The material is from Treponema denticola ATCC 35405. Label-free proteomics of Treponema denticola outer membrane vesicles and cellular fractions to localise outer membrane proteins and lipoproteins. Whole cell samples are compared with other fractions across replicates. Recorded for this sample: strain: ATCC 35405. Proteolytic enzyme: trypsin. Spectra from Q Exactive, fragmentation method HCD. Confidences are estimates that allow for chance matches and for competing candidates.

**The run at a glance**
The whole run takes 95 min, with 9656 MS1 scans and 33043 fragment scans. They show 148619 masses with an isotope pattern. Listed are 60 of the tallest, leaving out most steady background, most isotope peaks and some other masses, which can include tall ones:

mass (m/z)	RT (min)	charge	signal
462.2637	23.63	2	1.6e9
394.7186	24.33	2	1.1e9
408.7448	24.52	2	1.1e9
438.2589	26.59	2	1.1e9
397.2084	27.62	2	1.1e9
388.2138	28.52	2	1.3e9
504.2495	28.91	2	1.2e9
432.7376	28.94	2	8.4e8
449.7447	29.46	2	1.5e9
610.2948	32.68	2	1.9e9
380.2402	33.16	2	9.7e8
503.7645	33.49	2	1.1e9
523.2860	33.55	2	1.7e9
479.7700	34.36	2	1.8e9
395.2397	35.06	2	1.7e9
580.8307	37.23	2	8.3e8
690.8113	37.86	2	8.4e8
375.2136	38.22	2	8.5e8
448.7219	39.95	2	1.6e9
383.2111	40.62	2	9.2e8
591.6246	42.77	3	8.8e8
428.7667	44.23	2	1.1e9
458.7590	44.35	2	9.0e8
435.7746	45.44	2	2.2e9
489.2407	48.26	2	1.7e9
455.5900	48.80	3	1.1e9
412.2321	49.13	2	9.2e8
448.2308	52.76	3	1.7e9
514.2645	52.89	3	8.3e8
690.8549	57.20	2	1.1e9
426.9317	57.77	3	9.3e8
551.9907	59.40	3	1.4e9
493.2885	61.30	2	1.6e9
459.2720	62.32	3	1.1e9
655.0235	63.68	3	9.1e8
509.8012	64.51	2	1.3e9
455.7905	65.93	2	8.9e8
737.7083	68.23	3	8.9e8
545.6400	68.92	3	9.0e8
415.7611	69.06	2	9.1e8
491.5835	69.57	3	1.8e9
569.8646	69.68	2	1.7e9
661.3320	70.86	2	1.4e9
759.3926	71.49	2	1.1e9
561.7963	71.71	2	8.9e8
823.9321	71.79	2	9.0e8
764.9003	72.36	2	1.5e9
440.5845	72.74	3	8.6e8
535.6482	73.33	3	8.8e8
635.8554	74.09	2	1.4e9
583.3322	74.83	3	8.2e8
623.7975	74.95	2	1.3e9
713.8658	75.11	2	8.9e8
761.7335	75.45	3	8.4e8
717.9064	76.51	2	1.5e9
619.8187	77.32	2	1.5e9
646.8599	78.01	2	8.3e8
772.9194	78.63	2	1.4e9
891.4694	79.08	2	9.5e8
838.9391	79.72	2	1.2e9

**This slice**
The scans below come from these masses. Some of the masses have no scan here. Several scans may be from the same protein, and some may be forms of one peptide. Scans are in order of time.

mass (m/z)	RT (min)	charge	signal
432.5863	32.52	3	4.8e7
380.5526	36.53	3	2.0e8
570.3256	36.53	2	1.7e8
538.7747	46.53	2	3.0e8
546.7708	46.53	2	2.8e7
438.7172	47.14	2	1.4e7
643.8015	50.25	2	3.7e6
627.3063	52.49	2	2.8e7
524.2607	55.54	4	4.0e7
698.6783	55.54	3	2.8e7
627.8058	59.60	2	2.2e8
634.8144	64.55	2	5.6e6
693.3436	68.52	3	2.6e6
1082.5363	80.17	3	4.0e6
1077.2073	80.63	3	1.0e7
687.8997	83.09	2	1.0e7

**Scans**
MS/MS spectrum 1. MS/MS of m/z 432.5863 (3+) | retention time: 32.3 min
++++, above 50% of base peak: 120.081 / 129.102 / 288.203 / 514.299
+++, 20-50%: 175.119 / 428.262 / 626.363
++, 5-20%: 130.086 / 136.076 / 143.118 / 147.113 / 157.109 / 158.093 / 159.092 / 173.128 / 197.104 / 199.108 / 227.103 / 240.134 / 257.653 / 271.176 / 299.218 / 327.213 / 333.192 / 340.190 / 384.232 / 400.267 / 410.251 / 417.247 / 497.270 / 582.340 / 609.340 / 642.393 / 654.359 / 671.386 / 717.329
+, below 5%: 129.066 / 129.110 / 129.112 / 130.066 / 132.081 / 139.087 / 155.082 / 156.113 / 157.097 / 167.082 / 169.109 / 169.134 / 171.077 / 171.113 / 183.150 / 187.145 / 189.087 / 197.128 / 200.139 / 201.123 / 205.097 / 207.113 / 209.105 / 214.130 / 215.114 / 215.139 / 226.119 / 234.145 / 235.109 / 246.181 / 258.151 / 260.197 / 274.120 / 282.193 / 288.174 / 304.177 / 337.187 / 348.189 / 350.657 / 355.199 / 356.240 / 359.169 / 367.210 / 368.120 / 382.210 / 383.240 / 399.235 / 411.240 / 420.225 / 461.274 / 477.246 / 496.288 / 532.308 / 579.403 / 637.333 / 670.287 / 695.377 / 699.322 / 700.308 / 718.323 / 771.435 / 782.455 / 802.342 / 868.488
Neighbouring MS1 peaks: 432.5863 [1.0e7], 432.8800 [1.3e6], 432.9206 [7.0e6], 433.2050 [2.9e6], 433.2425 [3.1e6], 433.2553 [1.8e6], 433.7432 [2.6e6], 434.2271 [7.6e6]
Fragment annotation:
y1 +R: 175.119
y2 +L: 288.203
y3 +E: 417.247
y4 +P: 514.299
y4(2+): 257.653
y5 +K: 642.393
y6 +E: 771.435
y7 +P: 868.488
b2 +RG: 214.130
b3 +L: 327.213
b4 +T: 428.262
b6 +PE: 654.359
b7 +K: 782.455
y1-18: 157.109
y1-17: 158.093
y2-17: 271.176
y3-18: 399.235
y4-18: 496.288
y4-17: 497.270
b2-17: 197.104
b4-18: 410.251
b4-17: 411.240
b6-17: 637.333
a1: 129.112
a3: 299.218
a4: 400.267
a6: 626.363
int. PEK-18: 337.187
int. PEL: 340.190
int. PEK: 355.199
Peptide call: RGLTPEKPELR (99%)
Protein: Pyruvate ferredoxin/flavodoxin oxidoreductase family protein (TDE_0665, Q73PY0)

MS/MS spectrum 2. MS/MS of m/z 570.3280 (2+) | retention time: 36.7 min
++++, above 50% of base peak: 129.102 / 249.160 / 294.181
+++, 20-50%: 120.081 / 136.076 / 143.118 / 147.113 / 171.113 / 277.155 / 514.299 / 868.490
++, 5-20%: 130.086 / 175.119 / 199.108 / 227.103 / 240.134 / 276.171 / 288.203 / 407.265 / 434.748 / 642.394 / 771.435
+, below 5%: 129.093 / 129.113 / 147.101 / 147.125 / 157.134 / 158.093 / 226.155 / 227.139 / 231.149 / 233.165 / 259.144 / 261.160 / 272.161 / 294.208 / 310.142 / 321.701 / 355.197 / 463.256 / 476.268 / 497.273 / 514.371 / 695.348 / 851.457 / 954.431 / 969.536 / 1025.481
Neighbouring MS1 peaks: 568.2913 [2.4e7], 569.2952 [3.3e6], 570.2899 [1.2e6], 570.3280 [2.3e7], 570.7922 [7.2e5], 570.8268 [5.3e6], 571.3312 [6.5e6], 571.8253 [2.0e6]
Compared with scan 1, this peptide measures about 156.10 Da lighter. Recurring here: that scan's y1, y2, y4, y5, y6 and y7. Moved by the same mass: that scan's b3 to 171.113 (b2 here), b4 to 272.161 (b3 here).
Fragment annotation:
y1 +R: 175.119
y2 +L: 288.203
y4 +PE: 514.299
y5 +K: 642.394
y5(2+): 321.701
y6 +E: 771.435
y7 +P: 868.490
y7(2+): 434.748
y8 +T: 969.536
b2 +GL: 171.113
b3 +T: 272.161
y1-17: 158.093
y4-17: 497.273
y7-17: 851.457
y8-18(2+): 476.268
a2: 143.118
int. PEK: 355.197
Imm-R: 129.113
Peptide call: GLTPEKPELR (99%)
Protein: Pyruvate ferredoxin/flavodoxin oxidoreductase family protein (TDE_0665, Q73PY0)

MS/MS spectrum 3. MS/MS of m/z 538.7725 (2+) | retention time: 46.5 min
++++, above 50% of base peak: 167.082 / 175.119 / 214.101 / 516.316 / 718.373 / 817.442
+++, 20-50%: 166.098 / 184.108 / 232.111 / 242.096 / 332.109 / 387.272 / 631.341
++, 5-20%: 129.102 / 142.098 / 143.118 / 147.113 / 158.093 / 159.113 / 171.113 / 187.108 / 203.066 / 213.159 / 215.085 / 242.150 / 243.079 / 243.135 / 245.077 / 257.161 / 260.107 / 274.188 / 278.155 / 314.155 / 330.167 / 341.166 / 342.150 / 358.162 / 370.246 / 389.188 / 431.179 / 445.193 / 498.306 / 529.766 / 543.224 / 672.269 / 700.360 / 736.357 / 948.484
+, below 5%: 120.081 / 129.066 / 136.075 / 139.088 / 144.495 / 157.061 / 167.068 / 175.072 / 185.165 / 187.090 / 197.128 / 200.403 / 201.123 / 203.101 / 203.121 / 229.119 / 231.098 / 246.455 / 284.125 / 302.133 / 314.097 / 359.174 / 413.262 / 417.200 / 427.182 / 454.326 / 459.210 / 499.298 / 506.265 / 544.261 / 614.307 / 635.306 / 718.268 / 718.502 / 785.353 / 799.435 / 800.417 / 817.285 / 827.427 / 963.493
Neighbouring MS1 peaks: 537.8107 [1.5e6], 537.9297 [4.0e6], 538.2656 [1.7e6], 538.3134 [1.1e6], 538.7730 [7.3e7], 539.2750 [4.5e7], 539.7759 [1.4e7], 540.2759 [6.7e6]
Fragment annotation:
y1 +R: 175.119
y2 +V: 274.188
y3 +L: 387.272
y4 +E: 516.316
y5 +D: 631.341
y6 +S: 718.373
y7 +V: 817.442
y8 +M: 948.484
b2 +QM: 260.107
b3 +V: 359.174
y1-17: 158.093
y2-17: 257.161
y3-17: 370.246
y4-18: 498.306
y6-18: 700.360
y7-18: 799.435
y7-17: 800.417
b2-18: 242.096
b2-17: 243.079
b3-18: 341.166
b3-17: 342.150
b5-18: 543.224
b6-18: 672.269
b7-18: 785.353
a2: 232.111
precursor-18(2+): 529.766
int. VS-28: 159.113
int. SD-28: 175.072
int. LV-28: 185.165
int. VS: 187.108
int. SD: 203.066
int. LV: 213.159
int. EL: 243.135
int. DE: 245.077
int. VSD-18: 284.125
int. VSD: 302.133
int. SDE-18: 314.097
int. SDE: 332.109
int. DEL: 358.162
int. VSDE: 431.179
int. SDEL: 445.193
Peptide call: QMVSDELVR (99%)
Protein: Pyruvate ferredoxin/flavodoxin oxidoreductase family protein (TDE_0665, Q73PY0)

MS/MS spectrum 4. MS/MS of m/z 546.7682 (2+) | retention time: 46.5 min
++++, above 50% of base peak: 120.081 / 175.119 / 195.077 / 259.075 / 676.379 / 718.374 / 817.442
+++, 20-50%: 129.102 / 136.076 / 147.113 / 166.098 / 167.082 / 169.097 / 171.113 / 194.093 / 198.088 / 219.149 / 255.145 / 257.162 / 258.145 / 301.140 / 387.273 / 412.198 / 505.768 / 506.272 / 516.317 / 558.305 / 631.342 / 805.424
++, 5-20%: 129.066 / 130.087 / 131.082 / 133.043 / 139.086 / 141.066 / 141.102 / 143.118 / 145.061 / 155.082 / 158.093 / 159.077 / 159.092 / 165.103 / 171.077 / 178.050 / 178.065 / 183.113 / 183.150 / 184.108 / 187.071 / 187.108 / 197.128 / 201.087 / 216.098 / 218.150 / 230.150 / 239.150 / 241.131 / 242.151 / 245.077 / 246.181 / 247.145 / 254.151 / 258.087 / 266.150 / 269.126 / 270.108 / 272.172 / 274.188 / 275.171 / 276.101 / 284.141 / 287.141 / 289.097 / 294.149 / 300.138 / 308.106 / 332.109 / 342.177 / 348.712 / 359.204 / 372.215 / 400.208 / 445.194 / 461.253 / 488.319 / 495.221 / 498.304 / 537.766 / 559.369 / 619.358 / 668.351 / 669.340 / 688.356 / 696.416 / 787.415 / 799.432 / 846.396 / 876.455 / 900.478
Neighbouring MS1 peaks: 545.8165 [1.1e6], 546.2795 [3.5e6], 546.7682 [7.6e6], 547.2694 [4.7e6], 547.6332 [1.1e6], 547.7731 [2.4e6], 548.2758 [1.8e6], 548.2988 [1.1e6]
Compared with scan 3, the neutral mass is about 15.99 Da heavier. The peaks in common include scan 3's y1, y2, y3, y4, y5, y6 and y7. Shifted by that mass: scan 3's b2 to 276.101.
Fragment annotation:
y1 +R: 175.119
y2 +V: 274.188
y3 +L: 387.273
y4 +E: 516.317
y5 +D: 631.342
y6 +S: 718.374
y7 +V: 817.442
b2 +QM[Oxidation]: 276.101
y1-17: 158.093
y2-17: 257.162
y4-18: 498.304
y7-18: 799.432
y8-64: 900.478
b2-17: 259.075
precursor-18(2+): 537.766
int. SDE: 332.109
int. SDEL: 445.194
Peptide call: QM[Oxidation]VSDELVR (90%)
Protein: Pyruvate ferredoxin/flavodoxin oxidoreductase family protein (TDE_0665, Q73PY0)

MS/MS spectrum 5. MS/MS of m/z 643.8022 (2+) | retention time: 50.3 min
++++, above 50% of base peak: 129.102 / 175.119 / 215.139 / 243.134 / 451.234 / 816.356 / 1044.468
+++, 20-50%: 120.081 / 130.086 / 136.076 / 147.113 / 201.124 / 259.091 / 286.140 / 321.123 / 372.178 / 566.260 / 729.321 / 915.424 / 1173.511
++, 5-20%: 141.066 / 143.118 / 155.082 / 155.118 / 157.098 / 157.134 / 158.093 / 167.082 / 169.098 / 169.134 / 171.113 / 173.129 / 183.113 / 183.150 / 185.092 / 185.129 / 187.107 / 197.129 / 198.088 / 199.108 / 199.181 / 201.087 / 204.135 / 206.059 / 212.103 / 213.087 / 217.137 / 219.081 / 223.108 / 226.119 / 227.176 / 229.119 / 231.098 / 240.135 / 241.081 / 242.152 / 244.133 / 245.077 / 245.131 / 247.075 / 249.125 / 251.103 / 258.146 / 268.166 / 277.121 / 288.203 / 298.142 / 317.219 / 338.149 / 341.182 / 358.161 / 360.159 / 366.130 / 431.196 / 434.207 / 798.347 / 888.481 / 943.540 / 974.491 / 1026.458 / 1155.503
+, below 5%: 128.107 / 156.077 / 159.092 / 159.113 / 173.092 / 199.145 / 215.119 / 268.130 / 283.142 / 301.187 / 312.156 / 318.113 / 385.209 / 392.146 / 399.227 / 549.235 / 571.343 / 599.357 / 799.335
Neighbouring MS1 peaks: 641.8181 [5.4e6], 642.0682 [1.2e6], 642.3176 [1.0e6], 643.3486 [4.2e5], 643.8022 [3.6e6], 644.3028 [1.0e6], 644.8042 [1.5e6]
Fragment annotation:
y1 +R: 175.119
y2 +M[Dioxidation]: 338.149
y3 +I: 451.234
y4 +D: 566.260
y5 +Y: 729.321
y6 +S: 816.356
y7 +V: 915.424
y8 +E: 1044.468
y9 +E: 1173.511
b2 +IE: 243.134
b3 +E: 372.178
y1-17: 158.093
y2-17: 321.123
y3-17: 434.207
y4-17: 549.235
y6-18: 798.347
y6-17: 799.335
y8-18: 1026.458
y9-18: 1155.503
a2: 215.139
int. VS-28: 159.113
int. VS-18: 169.098
int. VS: 187.107
int. EV-28: 201.124
int. SY-28: 223.108
int. EV: 229.119
int. EE-28: 231.098
int. EE-18: 241.081
int. IM[Dioxidation]-28: 249.125
int. SY: 251.103
int. EE: 259.091
int. IM[Dioxidation]: 277.121
int. EEV: 358.161
int. SYD: 366.130
int. DIM[Dioxidation]: 392.146
Imm-Y: 136.076
Peptide call: IEEVSYDIM[Dioxidation]R (90%)
Protein: Pyruvate ferredoxin/flavodoxin oxidoreductase family protein (TDE_0665, Q73PY0)

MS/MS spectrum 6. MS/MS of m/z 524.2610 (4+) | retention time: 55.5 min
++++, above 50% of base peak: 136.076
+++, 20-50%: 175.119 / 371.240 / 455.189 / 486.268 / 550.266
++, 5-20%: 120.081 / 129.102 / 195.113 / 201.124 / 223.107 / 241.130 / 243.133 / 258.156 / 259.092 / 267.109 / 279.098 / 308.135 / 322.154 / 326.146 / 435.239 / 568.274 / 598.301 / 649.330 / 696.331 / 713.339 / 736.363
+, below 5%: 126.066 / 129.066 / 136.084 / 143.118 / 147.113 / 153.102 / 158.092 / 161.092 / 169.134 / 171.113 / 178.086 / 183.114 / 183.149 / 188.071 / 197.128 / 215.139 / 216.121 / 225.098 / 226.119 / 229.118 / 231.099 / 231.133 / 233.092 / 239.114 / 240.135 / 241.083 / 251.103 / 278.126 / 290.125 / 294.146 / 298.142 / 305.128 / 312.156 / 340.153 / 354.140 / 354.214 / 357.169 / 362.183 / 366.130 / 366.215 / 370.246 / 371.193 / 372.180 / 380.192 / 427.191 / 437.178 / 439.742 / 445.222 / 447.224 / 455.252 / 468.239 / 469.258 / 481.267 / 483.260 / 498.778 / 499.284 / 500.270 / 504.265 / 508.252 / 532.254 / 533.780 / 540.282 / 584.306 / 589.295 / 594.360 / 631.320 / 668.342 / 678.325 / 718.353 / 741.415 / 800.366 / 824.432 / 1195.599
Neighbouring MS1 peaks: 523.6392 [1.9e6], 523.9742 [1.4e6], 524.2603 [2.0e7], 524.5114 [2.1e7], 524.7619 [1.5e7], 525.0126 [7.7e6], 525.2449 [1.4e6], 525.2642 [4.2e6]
Fragment annotation:
y1 +R: 175.119
y2 +M[Oxidation]: 322.154
y3 +I: 435.239
y4 +D: 550.266
y5(2+) +Y: 357.169
y6 +S: 800.366
b3 +TSH: 326.146
b4 +E: 455.189
b5 +I: 568.274
b6 +Q: 696.331
b7 +K: 824.432
b8(2+) +I: 469.258
b9(2+) +E: 533.780
b10 +E: 1195.599
b10(2+): 598.301
y1-17: 158.092
y2-64: 258.156
y2-17: 305.128
y3-64: 371.240
y4-64: 486.268
y4-18: 532.254
y5-64: 649.330
y6-64: 736.363
b3-18: 308.135
b4-18: 437.178
b6-18: 678.325
b6-17(2+): 340.153
b10-18(2+): 589.295
a2: 161.092
a4: 427.191
a5: 540.282
int. EV-28: 201.124
int. EI-28: 215.139
int. SY-28: 223.107
int. SH: 225.098
int. EV: 229.118
int. EE-28: 231.099
int. SY-18: 233.092
int. HE-28: 239.114
int. EE-18: 241.083
int. EI: 243.133
int. SY: 251.103
int. EE: 259.092
int. HE: 267.109
int. YD: 279.098
int. SHE: 354.140
int. HEI-18: 362.183
int. SYD: 366.130
int. IQK: 370.246
int. EIQ: 371.193
int. HEI: 380.192
int. KIEE: 500.270
int. HEIQ: 508.252
Imm-Y: 136.076
Peptide call: TSHEIQKIEEVSYDIM[Oxidation]R (99%)
Protein: Pyruvate ferredoxin/flavodoxin oxidoreductase family protein (TDE_0665, Q73PY0)

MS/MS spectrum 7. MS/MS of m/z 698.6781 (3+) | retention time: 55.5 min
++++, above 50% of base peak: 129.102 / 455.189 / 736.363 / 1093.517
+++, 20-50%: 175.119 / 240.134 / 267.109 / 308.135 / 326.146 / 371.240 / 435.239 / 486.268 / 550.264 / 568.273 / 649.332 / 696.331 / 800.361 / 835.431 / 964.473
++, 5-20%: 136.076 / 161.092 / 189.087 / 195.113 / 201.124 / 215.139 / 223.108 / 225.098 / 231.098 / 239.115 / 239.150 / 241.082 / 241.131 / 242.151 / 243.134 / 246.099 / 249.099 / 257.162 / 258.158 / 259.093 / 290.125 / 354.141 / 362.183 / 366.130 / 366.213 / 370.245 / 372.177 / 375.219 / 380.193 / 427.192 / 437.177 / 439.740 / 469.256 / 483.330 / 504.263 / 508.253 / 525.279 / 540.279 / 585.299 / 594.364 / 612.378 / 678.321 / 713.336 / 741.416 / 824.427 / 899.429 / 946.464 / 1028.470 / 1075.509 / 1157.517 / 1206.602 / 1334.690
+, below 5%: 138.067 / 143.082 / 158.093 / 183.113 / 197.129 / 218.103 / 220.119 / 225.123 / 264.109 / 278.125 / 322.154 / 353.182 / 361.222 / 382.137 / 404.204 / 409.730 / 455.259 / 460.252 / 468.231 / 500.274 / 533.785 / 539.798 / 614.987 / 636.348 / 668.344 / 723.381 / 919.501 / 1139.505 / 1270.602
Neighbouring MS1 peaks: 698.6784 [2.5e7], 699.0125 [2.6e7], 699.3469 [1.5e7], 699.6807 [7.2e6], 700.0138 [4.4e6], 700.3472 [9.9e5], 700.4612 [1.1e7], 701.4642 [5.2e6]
The same neutral mass as scan 6, at another charge and at about the same time. Shared peaks include scan 6's b7, b8(2+), b9(2+), y1, y2, y3, y4 and y6.
Fragment annotation:
y1 +R: 175.119
y2 +M[Oxidation]: 322.154
y3 +I: 435.239
y4 +D: 550.264
y5 +Y: 713.336
y6 +S: 800.361
y7 +V: 899.429
y8 +E: 1028.470
y9 +E: 1157.517
y10 +I: 1270.602
b2 +TS: 189.087
b3 +H: 326.146
b4 +E: 455.189
b5 +I: 568.273
b6 +Q: 696.331
b7 +K: 824.427
b8(2+) +I: 469.256
b9(2+) +E: 533.785
y1-17: 158.093
y2-64: 258.158
y3-64: 371.240
y4-64: 486.268
y5-64: 649.332
y6-64: 736.363
y7-64: 835.431
y8-64: 964.473
y9-64: 1093.517
y9-18: 1139.505
y10-64: 1206.602
y11-64: 1334.690
b3-18: 308.135
b4-18: 437.177
b6-18: 678.321
b7-17(2+): 404.204
b8-18: 919.501
b8-18(2+): 460.252
a2: 161.092
a4: 427.192
a5: 540.279
int. SHE: 354.141
int. HEI-18: 362.183
int. SYD: 366.130
int. IQK: 370.245
int. IEE: 372.177
int. HEI: 380.193
int. IQKI: 483.330
int. KIEE: 500.274
int. HEIQ: 508.253
Imm-Y: 136.076
Peptide call: TSHEIQKIEEVSYDIM[Oxidation]R (99%)
Protein: Pyruvate ferredoxin/flavodoxin oxidoreductase family protein (TDE_0665, Q73PY0)

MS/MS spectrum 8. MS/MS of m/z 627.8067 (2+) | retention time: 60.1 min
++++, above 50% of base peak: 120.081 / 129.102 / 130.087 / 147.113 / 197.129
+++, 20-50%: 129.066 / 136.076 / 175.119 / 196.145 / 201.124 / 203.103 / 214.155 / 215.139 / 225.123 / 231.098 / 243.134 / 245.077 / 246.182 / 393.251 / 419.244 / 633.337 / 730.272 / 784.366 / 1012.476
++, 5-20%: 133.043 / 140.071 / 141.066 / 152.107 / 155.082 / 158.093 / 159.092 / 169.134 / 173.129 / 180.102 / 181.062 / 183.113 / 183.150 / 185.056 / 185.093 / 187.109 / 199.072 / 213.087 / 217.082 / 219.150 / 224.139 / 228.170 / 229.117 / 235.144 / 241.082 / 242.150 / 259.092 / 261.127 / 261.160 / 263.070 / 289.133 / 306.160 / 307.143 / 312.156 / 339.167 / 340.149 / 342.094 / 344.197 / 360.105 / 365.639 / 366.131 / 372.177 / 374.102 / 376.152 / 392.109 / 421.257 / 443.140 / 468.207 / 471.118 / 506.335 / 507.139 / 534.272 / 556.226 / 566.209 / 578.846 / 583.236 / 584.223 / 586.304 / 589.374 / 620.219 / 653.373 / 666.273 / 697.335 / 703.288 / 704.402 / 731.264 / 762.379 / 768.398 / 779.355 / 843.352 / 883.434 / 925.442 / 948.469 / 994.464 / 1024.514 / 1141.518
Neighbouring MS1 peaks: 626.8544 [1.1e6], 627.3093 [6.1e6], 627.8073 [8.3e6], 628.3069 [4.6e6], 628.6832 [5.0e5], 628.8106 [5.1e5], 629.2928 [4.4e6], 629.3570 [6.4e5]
Relative to scan 5, the neutral mass is about 31.99 Da lighter. Recurring here: that scan's b2, b3 and y1. Shifted by that mass: scan 5's y2 to 306.160, y3 to 419.244, y4 to 534.272, y5 to 697.335, y6 to 784.366.
Fragment annotation:
y1 +R: 175.119
y2 +M: 306.160
y3 +I: 419.244
y4 +D: 534.272
y5 +Y: 697.335
y6 +S: 784.366
y7 +V: 883.434
y8 +E: 1012.476
y9 +E: 1141.518
b2 +IE: 243.134
b3 +E: 372.177
y1-17: 158.093
y2-17: 289.133
y8-18: 994.464
b2-18: 225.123
a2: 215.139
int. SYD: 366.131
Imm-Y: 136.076
Peptide call: IEEVSYDIMR (99%)
Protein: Pyruvate ferredoxin/flavodoxin oxidoreductase family protein (TDE_0665, Q73PY0)

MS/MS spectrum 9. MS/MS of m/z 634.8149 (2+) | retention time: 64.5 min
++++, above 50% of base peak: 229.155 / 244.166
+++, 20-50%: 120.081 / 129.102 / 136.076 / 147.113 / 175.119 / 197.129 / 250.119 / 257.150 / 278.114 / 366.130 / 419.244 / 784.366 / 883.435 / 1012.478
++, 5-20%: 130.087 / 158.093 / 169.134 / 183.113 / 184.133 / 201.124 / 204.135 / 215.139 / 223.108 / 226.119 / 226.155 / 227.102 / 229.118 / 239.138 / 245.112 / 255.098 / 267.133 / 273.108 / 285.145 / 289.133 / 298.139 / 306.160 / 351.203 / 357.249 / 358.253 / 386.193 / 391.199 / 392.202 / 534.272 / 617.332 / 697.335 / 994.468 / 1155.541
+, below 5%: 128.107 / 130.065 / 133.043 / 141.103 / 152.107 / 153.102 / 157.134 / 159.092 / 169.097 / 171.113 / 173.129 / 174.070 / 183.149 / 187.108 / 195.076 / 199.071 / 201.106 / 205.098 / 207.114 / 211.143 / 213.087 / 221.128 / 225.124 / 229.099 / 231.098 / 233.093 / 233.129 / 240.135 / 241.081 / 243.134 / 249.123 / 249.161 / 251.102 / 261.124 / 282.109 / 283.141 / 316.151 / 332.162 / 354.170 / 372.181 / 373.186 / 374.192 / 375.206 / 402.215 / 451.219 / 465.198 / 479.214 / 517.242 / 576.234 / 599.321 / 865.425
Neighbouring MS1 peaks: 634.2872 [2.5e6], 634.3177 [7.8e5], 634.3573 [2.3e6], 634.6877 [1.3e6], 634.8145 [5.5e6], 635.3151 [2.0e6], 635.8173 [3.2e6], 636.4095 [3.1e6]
Against scan 8, this peptide measures about 14.02 Da heavier. Recurring here: scan 8's y1, y2, y3, y4, y5, y6, y7 and y8. Shifted by that mass: scan 8's b2 to 257.150, b3 to 386.193, y9 to 1155.541.
Fragment annotation:
y1 +R: 175.119
y2 +M: 306.160
y3 +I: 419.244
y4 +D: 534.272
y5 +Y: 697.335
y6 +S: 784.366
y7 +V: 883.435
y8 +E: 1012.478
y9 +E[Methyl]: 1155.541
b2 +IE[Methyl]: 257.150
b3 +E: 386.193
y1-17: 158.093
y2-17: 289.133
y3-17: 402.215
y4-17: 517.242
y7-18: 865.425
y8-18: 994.468
b2-18: 239.138
a2: 229.155
int. VS-18: 169.097
int. VS: 187.108
int. EV-28: 201.124
int. SY-28: 223.108
int. EV: 229.118
int. SY-18: 233.093
int. E[Methyl]E-28: 245.112
int. SY: 251.102
int. E[Methyl]E-18: 255.098
int. E[Methyl]E: 273.108
int. EVS-18: 298.139
int. EVS: 316.151
int. SYD: 366.130
int. VSYD: 465.198
int. EVSY: 479.214
Imm-Y: 136.076
Peptide call: IE[Methyl]EVSYDIMR (90%)
Protein: Pyruvate ferredoxin/flavodoxin oxidoreductase family protein (TDE_0665, Q73PY0)

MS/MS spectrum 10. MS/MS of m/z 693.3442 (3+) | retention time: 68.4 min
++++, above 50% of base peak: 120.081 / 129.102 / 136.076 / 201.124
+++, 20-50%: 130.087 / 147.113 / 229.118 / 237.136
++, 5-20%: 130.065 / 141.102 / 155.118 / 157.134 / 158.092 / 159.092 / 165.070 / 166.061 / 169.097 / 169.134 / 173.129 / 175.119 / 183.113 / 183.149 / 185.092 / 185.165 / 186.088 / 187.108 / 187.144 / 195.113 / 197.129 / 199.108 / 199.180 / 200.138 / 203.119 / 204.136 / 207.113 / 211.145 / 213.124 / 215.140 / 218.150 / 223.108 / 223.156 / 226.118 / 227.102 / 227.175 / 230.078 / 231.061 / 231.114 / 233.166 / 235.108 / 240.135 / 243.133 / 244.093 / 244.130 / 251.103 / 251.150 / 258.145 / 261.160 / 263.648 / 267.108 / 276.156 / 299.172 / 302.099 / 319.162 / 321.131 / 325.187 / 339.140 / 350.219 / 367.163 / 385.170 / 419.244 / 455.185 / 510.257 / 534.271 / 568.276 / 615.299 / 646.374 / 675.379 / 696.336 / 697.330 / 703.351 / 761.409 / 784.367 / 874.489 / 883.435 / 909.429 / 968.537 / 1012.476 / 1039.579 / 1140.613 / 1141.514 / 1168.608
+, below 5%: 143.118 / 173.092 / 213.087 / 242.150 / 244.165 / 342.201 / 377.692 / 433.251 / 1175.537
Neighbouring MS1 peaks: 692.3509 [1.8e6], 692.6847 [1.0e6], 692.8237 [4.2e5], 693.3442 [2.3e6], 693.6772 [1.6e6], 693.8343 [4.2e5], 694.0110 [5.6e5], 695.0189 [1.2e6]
Relative to scan 7, this peptide measures about 16.00 Da lighter. Shared peaks include scan 7's b4, b5, b6 and y1. Moved by the same mass: scan 7's y3 to 419.244, y4 to 534.271, y5 to 697.330, y6 to 784.367, y7 to 883.435.
Fragment annotation:
y1 +R: 175.119
y3 +IM: 419.244
y4 +D: 534.271
y5 +Y: 697.330
y6 +S: 784.367
y7 +V: 883.435
y8 +E: 1012.476
y9 +E: 1141.514
b4: 455.185
b5 +I: 568.276
b6 +Q: 696.336
y1-17: 158.092
Imm-Y: 136.076
Peptide call: TSHEIQKIEEVSYDIMR (99%)
Protein: Pyruvate ferredoxin/flavodoxin oxidoreductase family protein (TDE_0665, Q73PY0)

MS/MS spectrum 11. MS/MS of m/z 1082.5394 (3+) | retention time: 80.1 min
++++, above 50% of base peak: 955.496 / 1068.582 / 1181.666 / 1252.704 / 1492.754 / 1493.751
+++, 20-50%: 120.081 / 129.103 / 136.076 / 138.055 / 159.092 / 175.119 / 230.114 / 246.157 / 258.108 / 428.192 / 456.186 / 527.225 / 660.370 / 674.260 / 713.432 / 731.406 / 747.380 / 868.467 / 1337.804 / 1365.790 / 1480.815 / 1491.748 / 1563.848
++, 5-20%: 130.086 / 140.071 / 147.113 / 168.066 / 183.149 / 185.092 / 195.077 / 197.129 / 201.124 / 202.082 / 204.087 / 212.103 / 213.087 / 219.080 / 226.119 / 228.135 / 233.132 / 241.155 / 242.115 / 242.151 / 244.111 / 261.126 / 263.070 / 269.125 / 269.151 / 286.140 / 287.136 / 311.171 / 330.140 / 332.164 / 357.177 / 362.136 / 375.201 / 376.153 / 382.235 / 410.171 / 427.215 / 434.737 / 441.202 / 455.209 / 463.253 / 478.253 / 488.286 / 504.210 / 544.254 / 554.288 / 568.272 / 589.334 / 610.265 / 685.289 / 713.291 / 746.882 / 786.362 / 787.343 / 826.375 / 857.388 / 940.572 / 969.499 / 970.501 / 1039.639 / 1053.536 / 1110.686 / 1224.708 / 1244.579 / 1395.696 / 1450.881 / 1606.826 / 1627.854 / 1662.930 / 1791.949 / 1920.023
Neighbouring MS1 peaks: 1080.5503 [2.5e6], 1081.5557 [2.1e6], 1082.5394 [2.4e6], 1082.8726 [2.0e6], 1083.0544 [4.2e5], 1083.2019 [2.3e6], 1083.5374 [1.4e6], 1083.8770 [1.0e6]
Fragment annotation:
y1 +R: 175.119
y2 +A: 246.157
y3 +E: 375.201
y4 +L: 488.286
y5 +T: 589.334
y6 +A: 660.370
y7 +A: 731.406
y8 +H: 868.467
y8(2+): 434.737
y9 +S: 955.496
y9(2+): 478.253
y10 +I: 1068.582
y11 +I: 1181.666
y12 +A: 1252.704
y13 +L: 1365.790
y14 +D: 1480.815
y15 +M[Oxidation]: 1627.854
b2 +QT: 230.114
b3 +G: 287.136
b5 +WA: 544.254
y15-64: 1563.848
y16-64: 1662.930
y18-64: 1920.023
b2-18: 212.103
b2-17: 213.087
b3-18: 269.125
b4-18: 455.209
b4-17: 456.186
b5-17: 527.225
b6-17: 674.260
b7-18: 786.362
b7-17: 787.343
b12-18: 1244.579
int. IS: 201.124
int. SN: 202.082
int. AM[Oxidation]: 219.080
int. VQ: 228.135
int. M[Oxidation]L-28: 233.132
int. GW: 244.111
int. QE: 258.108
int. M[Oxidation]L: 261.126
int. M[Oxidation]D: 263.070
int. AM[Oxidation]L: 332.164
int. VQE: 357.177
int. EVM[Oxidation]: 376.153
int. QEVM[Oxidation]: 504.210
Imm-W: 159.092
Peptide call: QTGWAM[Oxidation]LASNSVQEVM[Oxidation]DLAIISHAATLEAR (99%)
Protein: Pyruvate ferredoxin/flavodoxin oxidoreductase family protein (TDE_0665, Q73PY0)

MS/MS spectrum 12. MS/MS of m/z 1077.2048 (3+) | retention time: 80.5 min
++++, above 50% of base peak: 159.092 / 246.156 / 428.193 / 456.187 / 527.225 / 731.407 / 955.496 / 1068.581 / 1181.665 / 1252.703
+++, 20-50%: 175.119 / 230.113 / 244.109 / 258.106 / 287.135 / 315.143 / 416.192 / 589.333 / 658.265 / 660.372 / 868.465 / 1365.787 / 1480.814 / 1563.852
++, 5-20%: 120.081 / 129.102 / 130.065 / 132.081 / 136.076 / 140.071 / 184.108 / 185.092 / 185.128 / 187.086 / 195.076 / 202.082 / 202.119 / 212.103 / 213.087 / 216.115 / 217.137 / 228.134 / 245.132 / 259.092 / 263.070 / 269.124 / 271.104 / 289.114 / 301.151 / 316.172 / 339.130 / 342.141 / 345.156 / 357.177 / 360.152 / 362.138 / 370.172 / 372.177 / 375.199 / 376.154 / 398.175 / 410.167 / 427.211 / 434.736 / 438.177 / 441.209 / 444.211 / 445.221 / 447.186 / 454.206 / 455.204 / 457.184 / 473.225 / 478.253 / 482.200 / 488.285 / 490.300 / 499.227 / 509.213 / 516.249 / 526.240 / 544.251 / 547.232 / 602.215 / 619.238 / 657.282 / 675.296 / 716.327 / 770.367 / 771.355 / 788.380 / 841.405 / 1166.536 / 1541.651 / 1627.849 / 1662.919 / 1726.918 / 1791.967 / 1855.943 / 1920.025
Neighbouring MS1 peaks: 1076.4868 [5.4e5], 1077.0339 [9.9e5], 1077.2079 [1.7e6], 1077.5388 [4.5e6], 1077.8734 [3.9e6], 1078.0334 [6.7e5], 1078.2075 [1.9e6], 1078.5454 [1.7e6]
Against scan 11, this peptide measures about 16.00 Da lighter. Recurring here: that scan's y9, y9(2+), y10, y11, y12, y13, y14 and y15.
Fragment annotation:
y1 +R: 175.119
y2 +A: 246.156
y3 +E: 375.199
y4 +L: 488.285
y5 +T: 589.333
y6 +A: 660.372
y7 +A: 731.407
y8 +H: 868.465
y8(2+): 434.736
y9 +S: 955.496
y9(2+): 478.253
y10 +I: 1068.581
y11 +I: 1181.665
y12 +A: 1252.703
y13 +L: 1365.787
y14 +D: 1480.814
y15 +M[Oxidation]: 1627.849
y16 +V: 1726.918
b2 +QT: 230.113
b3 +G: 287.135
b5 +WA: 544.251
b6 +M: 675.296
b7 +L: 788.380
y15-64: 1563.852
y16-64: 1662.919
y17-64: 1791.967
y18-64: 1920.025
b2-18: 212.103
b2-17: 213.087
b3-18: 269.124
b4-18: 455.204
b4-17: 456.187
b5-18: 526.240
b5-17: 527.225
b6-18: 657.282
b6-17: 658.265
b7-18: 770.367
b7-17: 771.355
b8-18: 841.405
a2: 202.119
int. LA: 185.128
int. SN: 202.082
int. GW-28: 216.115
int. ML-28: 217.137
int. VQ: 228.134
int. GW: 244.109
int. ML: 245.132
int. M[Oxidation]D: 263.070
int. SNS-18: 271.104
int. SNS: 289.114
int. NSV: 301.151
int. GWA: 315.143
int. AML: 316.172
int. TGW: 345.156
int. VQE: 357.177
int. ASNS: 360.152
int. VM[Oxidation]D: 362.138
int. EVM[Oxidation]: 376.154
int. TGWA: 416.192
int. SVQE: 444.211
Imm-W: 159.092
Peptide call: QTGWAMLASNSVQEVM[Oxidation]DLAIISHAATLEAR (99%)
Protein: Pyruvate ferredoxin/flavodoxin oxidoreductase family protein (TDE_0665, Q73PY0)

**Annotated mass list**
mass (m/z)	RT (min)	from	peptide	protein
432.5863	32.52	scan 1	RGLTPEKPELR	Pyruvate ferredoxin/flavodoxin oxidoreductase family protein (Q73PY0)
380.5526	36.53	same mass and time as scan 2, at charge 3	GLTPEKPELR	Pyruvate ferredoxin/flavodoxin oxidoreductase family protein (Q73PY0)
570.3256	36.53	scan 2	GLTPEKPELR	Pyruvate ferredoxin/flavodoxin oxidoreductase family protein (Q73PY0)
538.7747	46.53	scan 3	QMVSDELVR	Pyruvate ferredoxin/flavodoxin oxidoreductase family protein (Q73PY0)
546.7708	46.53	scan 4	QM[Oxidation]VSDELVR	Pyruvate ferredoxin/flavodoxin oxidoreductase family protein (Q73PY0)
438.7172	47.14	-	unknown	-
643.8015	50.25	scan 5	IEEVSYDIM[Dioxidation]R	Pyruvate ferredoxin/flavodoxin oxidoreductase family protein (Q73PY0)
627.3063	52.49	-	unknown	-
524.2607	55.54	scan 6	TSHEIQKIEEVSYDIM[Oxidation]R	Pyruvate ferredoxin/flavodoxin oxidoreductase family protein (Q73PY0)
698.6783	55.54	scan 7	TSHEIQKIEEVSYDIM[Oxidation]R	Pyruvate ferredoxin/flavodoxin oxidoreductase family protein (Q73PY0)
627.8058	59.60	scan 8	IEEVSYDIMR	Pyruvate ferredoxin/flavodoxin oxidoreductase family protein (Q73PY0)
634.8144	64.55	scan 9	IE[Methyl]EVSYDIMR	Pyruvate ferredoxin/flavodoxin oxidoreductase family protein (Q73PY0)
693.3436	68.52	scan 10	TSHEIQKIEEVSYDIMR	Pyruvate ferredoxin/flavodoxin oxidoreductase family protein (Q73PY0)
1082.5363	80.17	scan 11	QTGWAM[Oxidation]LASNSVQEVM[Oxidation]DLAIISHAATLEAR	Pyruvate ferredoxin/flavodoxin oxidoreductase family protein (Q73PY0)
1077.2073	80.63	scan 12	QTGWAMLASNSVQEVM[Oxidation]DLAIISHAATLEAR	Pyruvate ferredoxin/flavodoxin oxidoreductase family protein (Q73PY0)
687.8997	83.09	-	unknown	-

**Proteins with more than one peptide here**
- Scans 1, 2, 3, 4, 5, 6, 7, 8, 9, 10, 11 and 12: 6 peptides of Pyruvate ferredoxin/flavodoxin oxidoreductase family protein (TDE_0665, Q73PY0). These scans cover residues 137-166, 178-203 and 208-218 of its 1186 residues.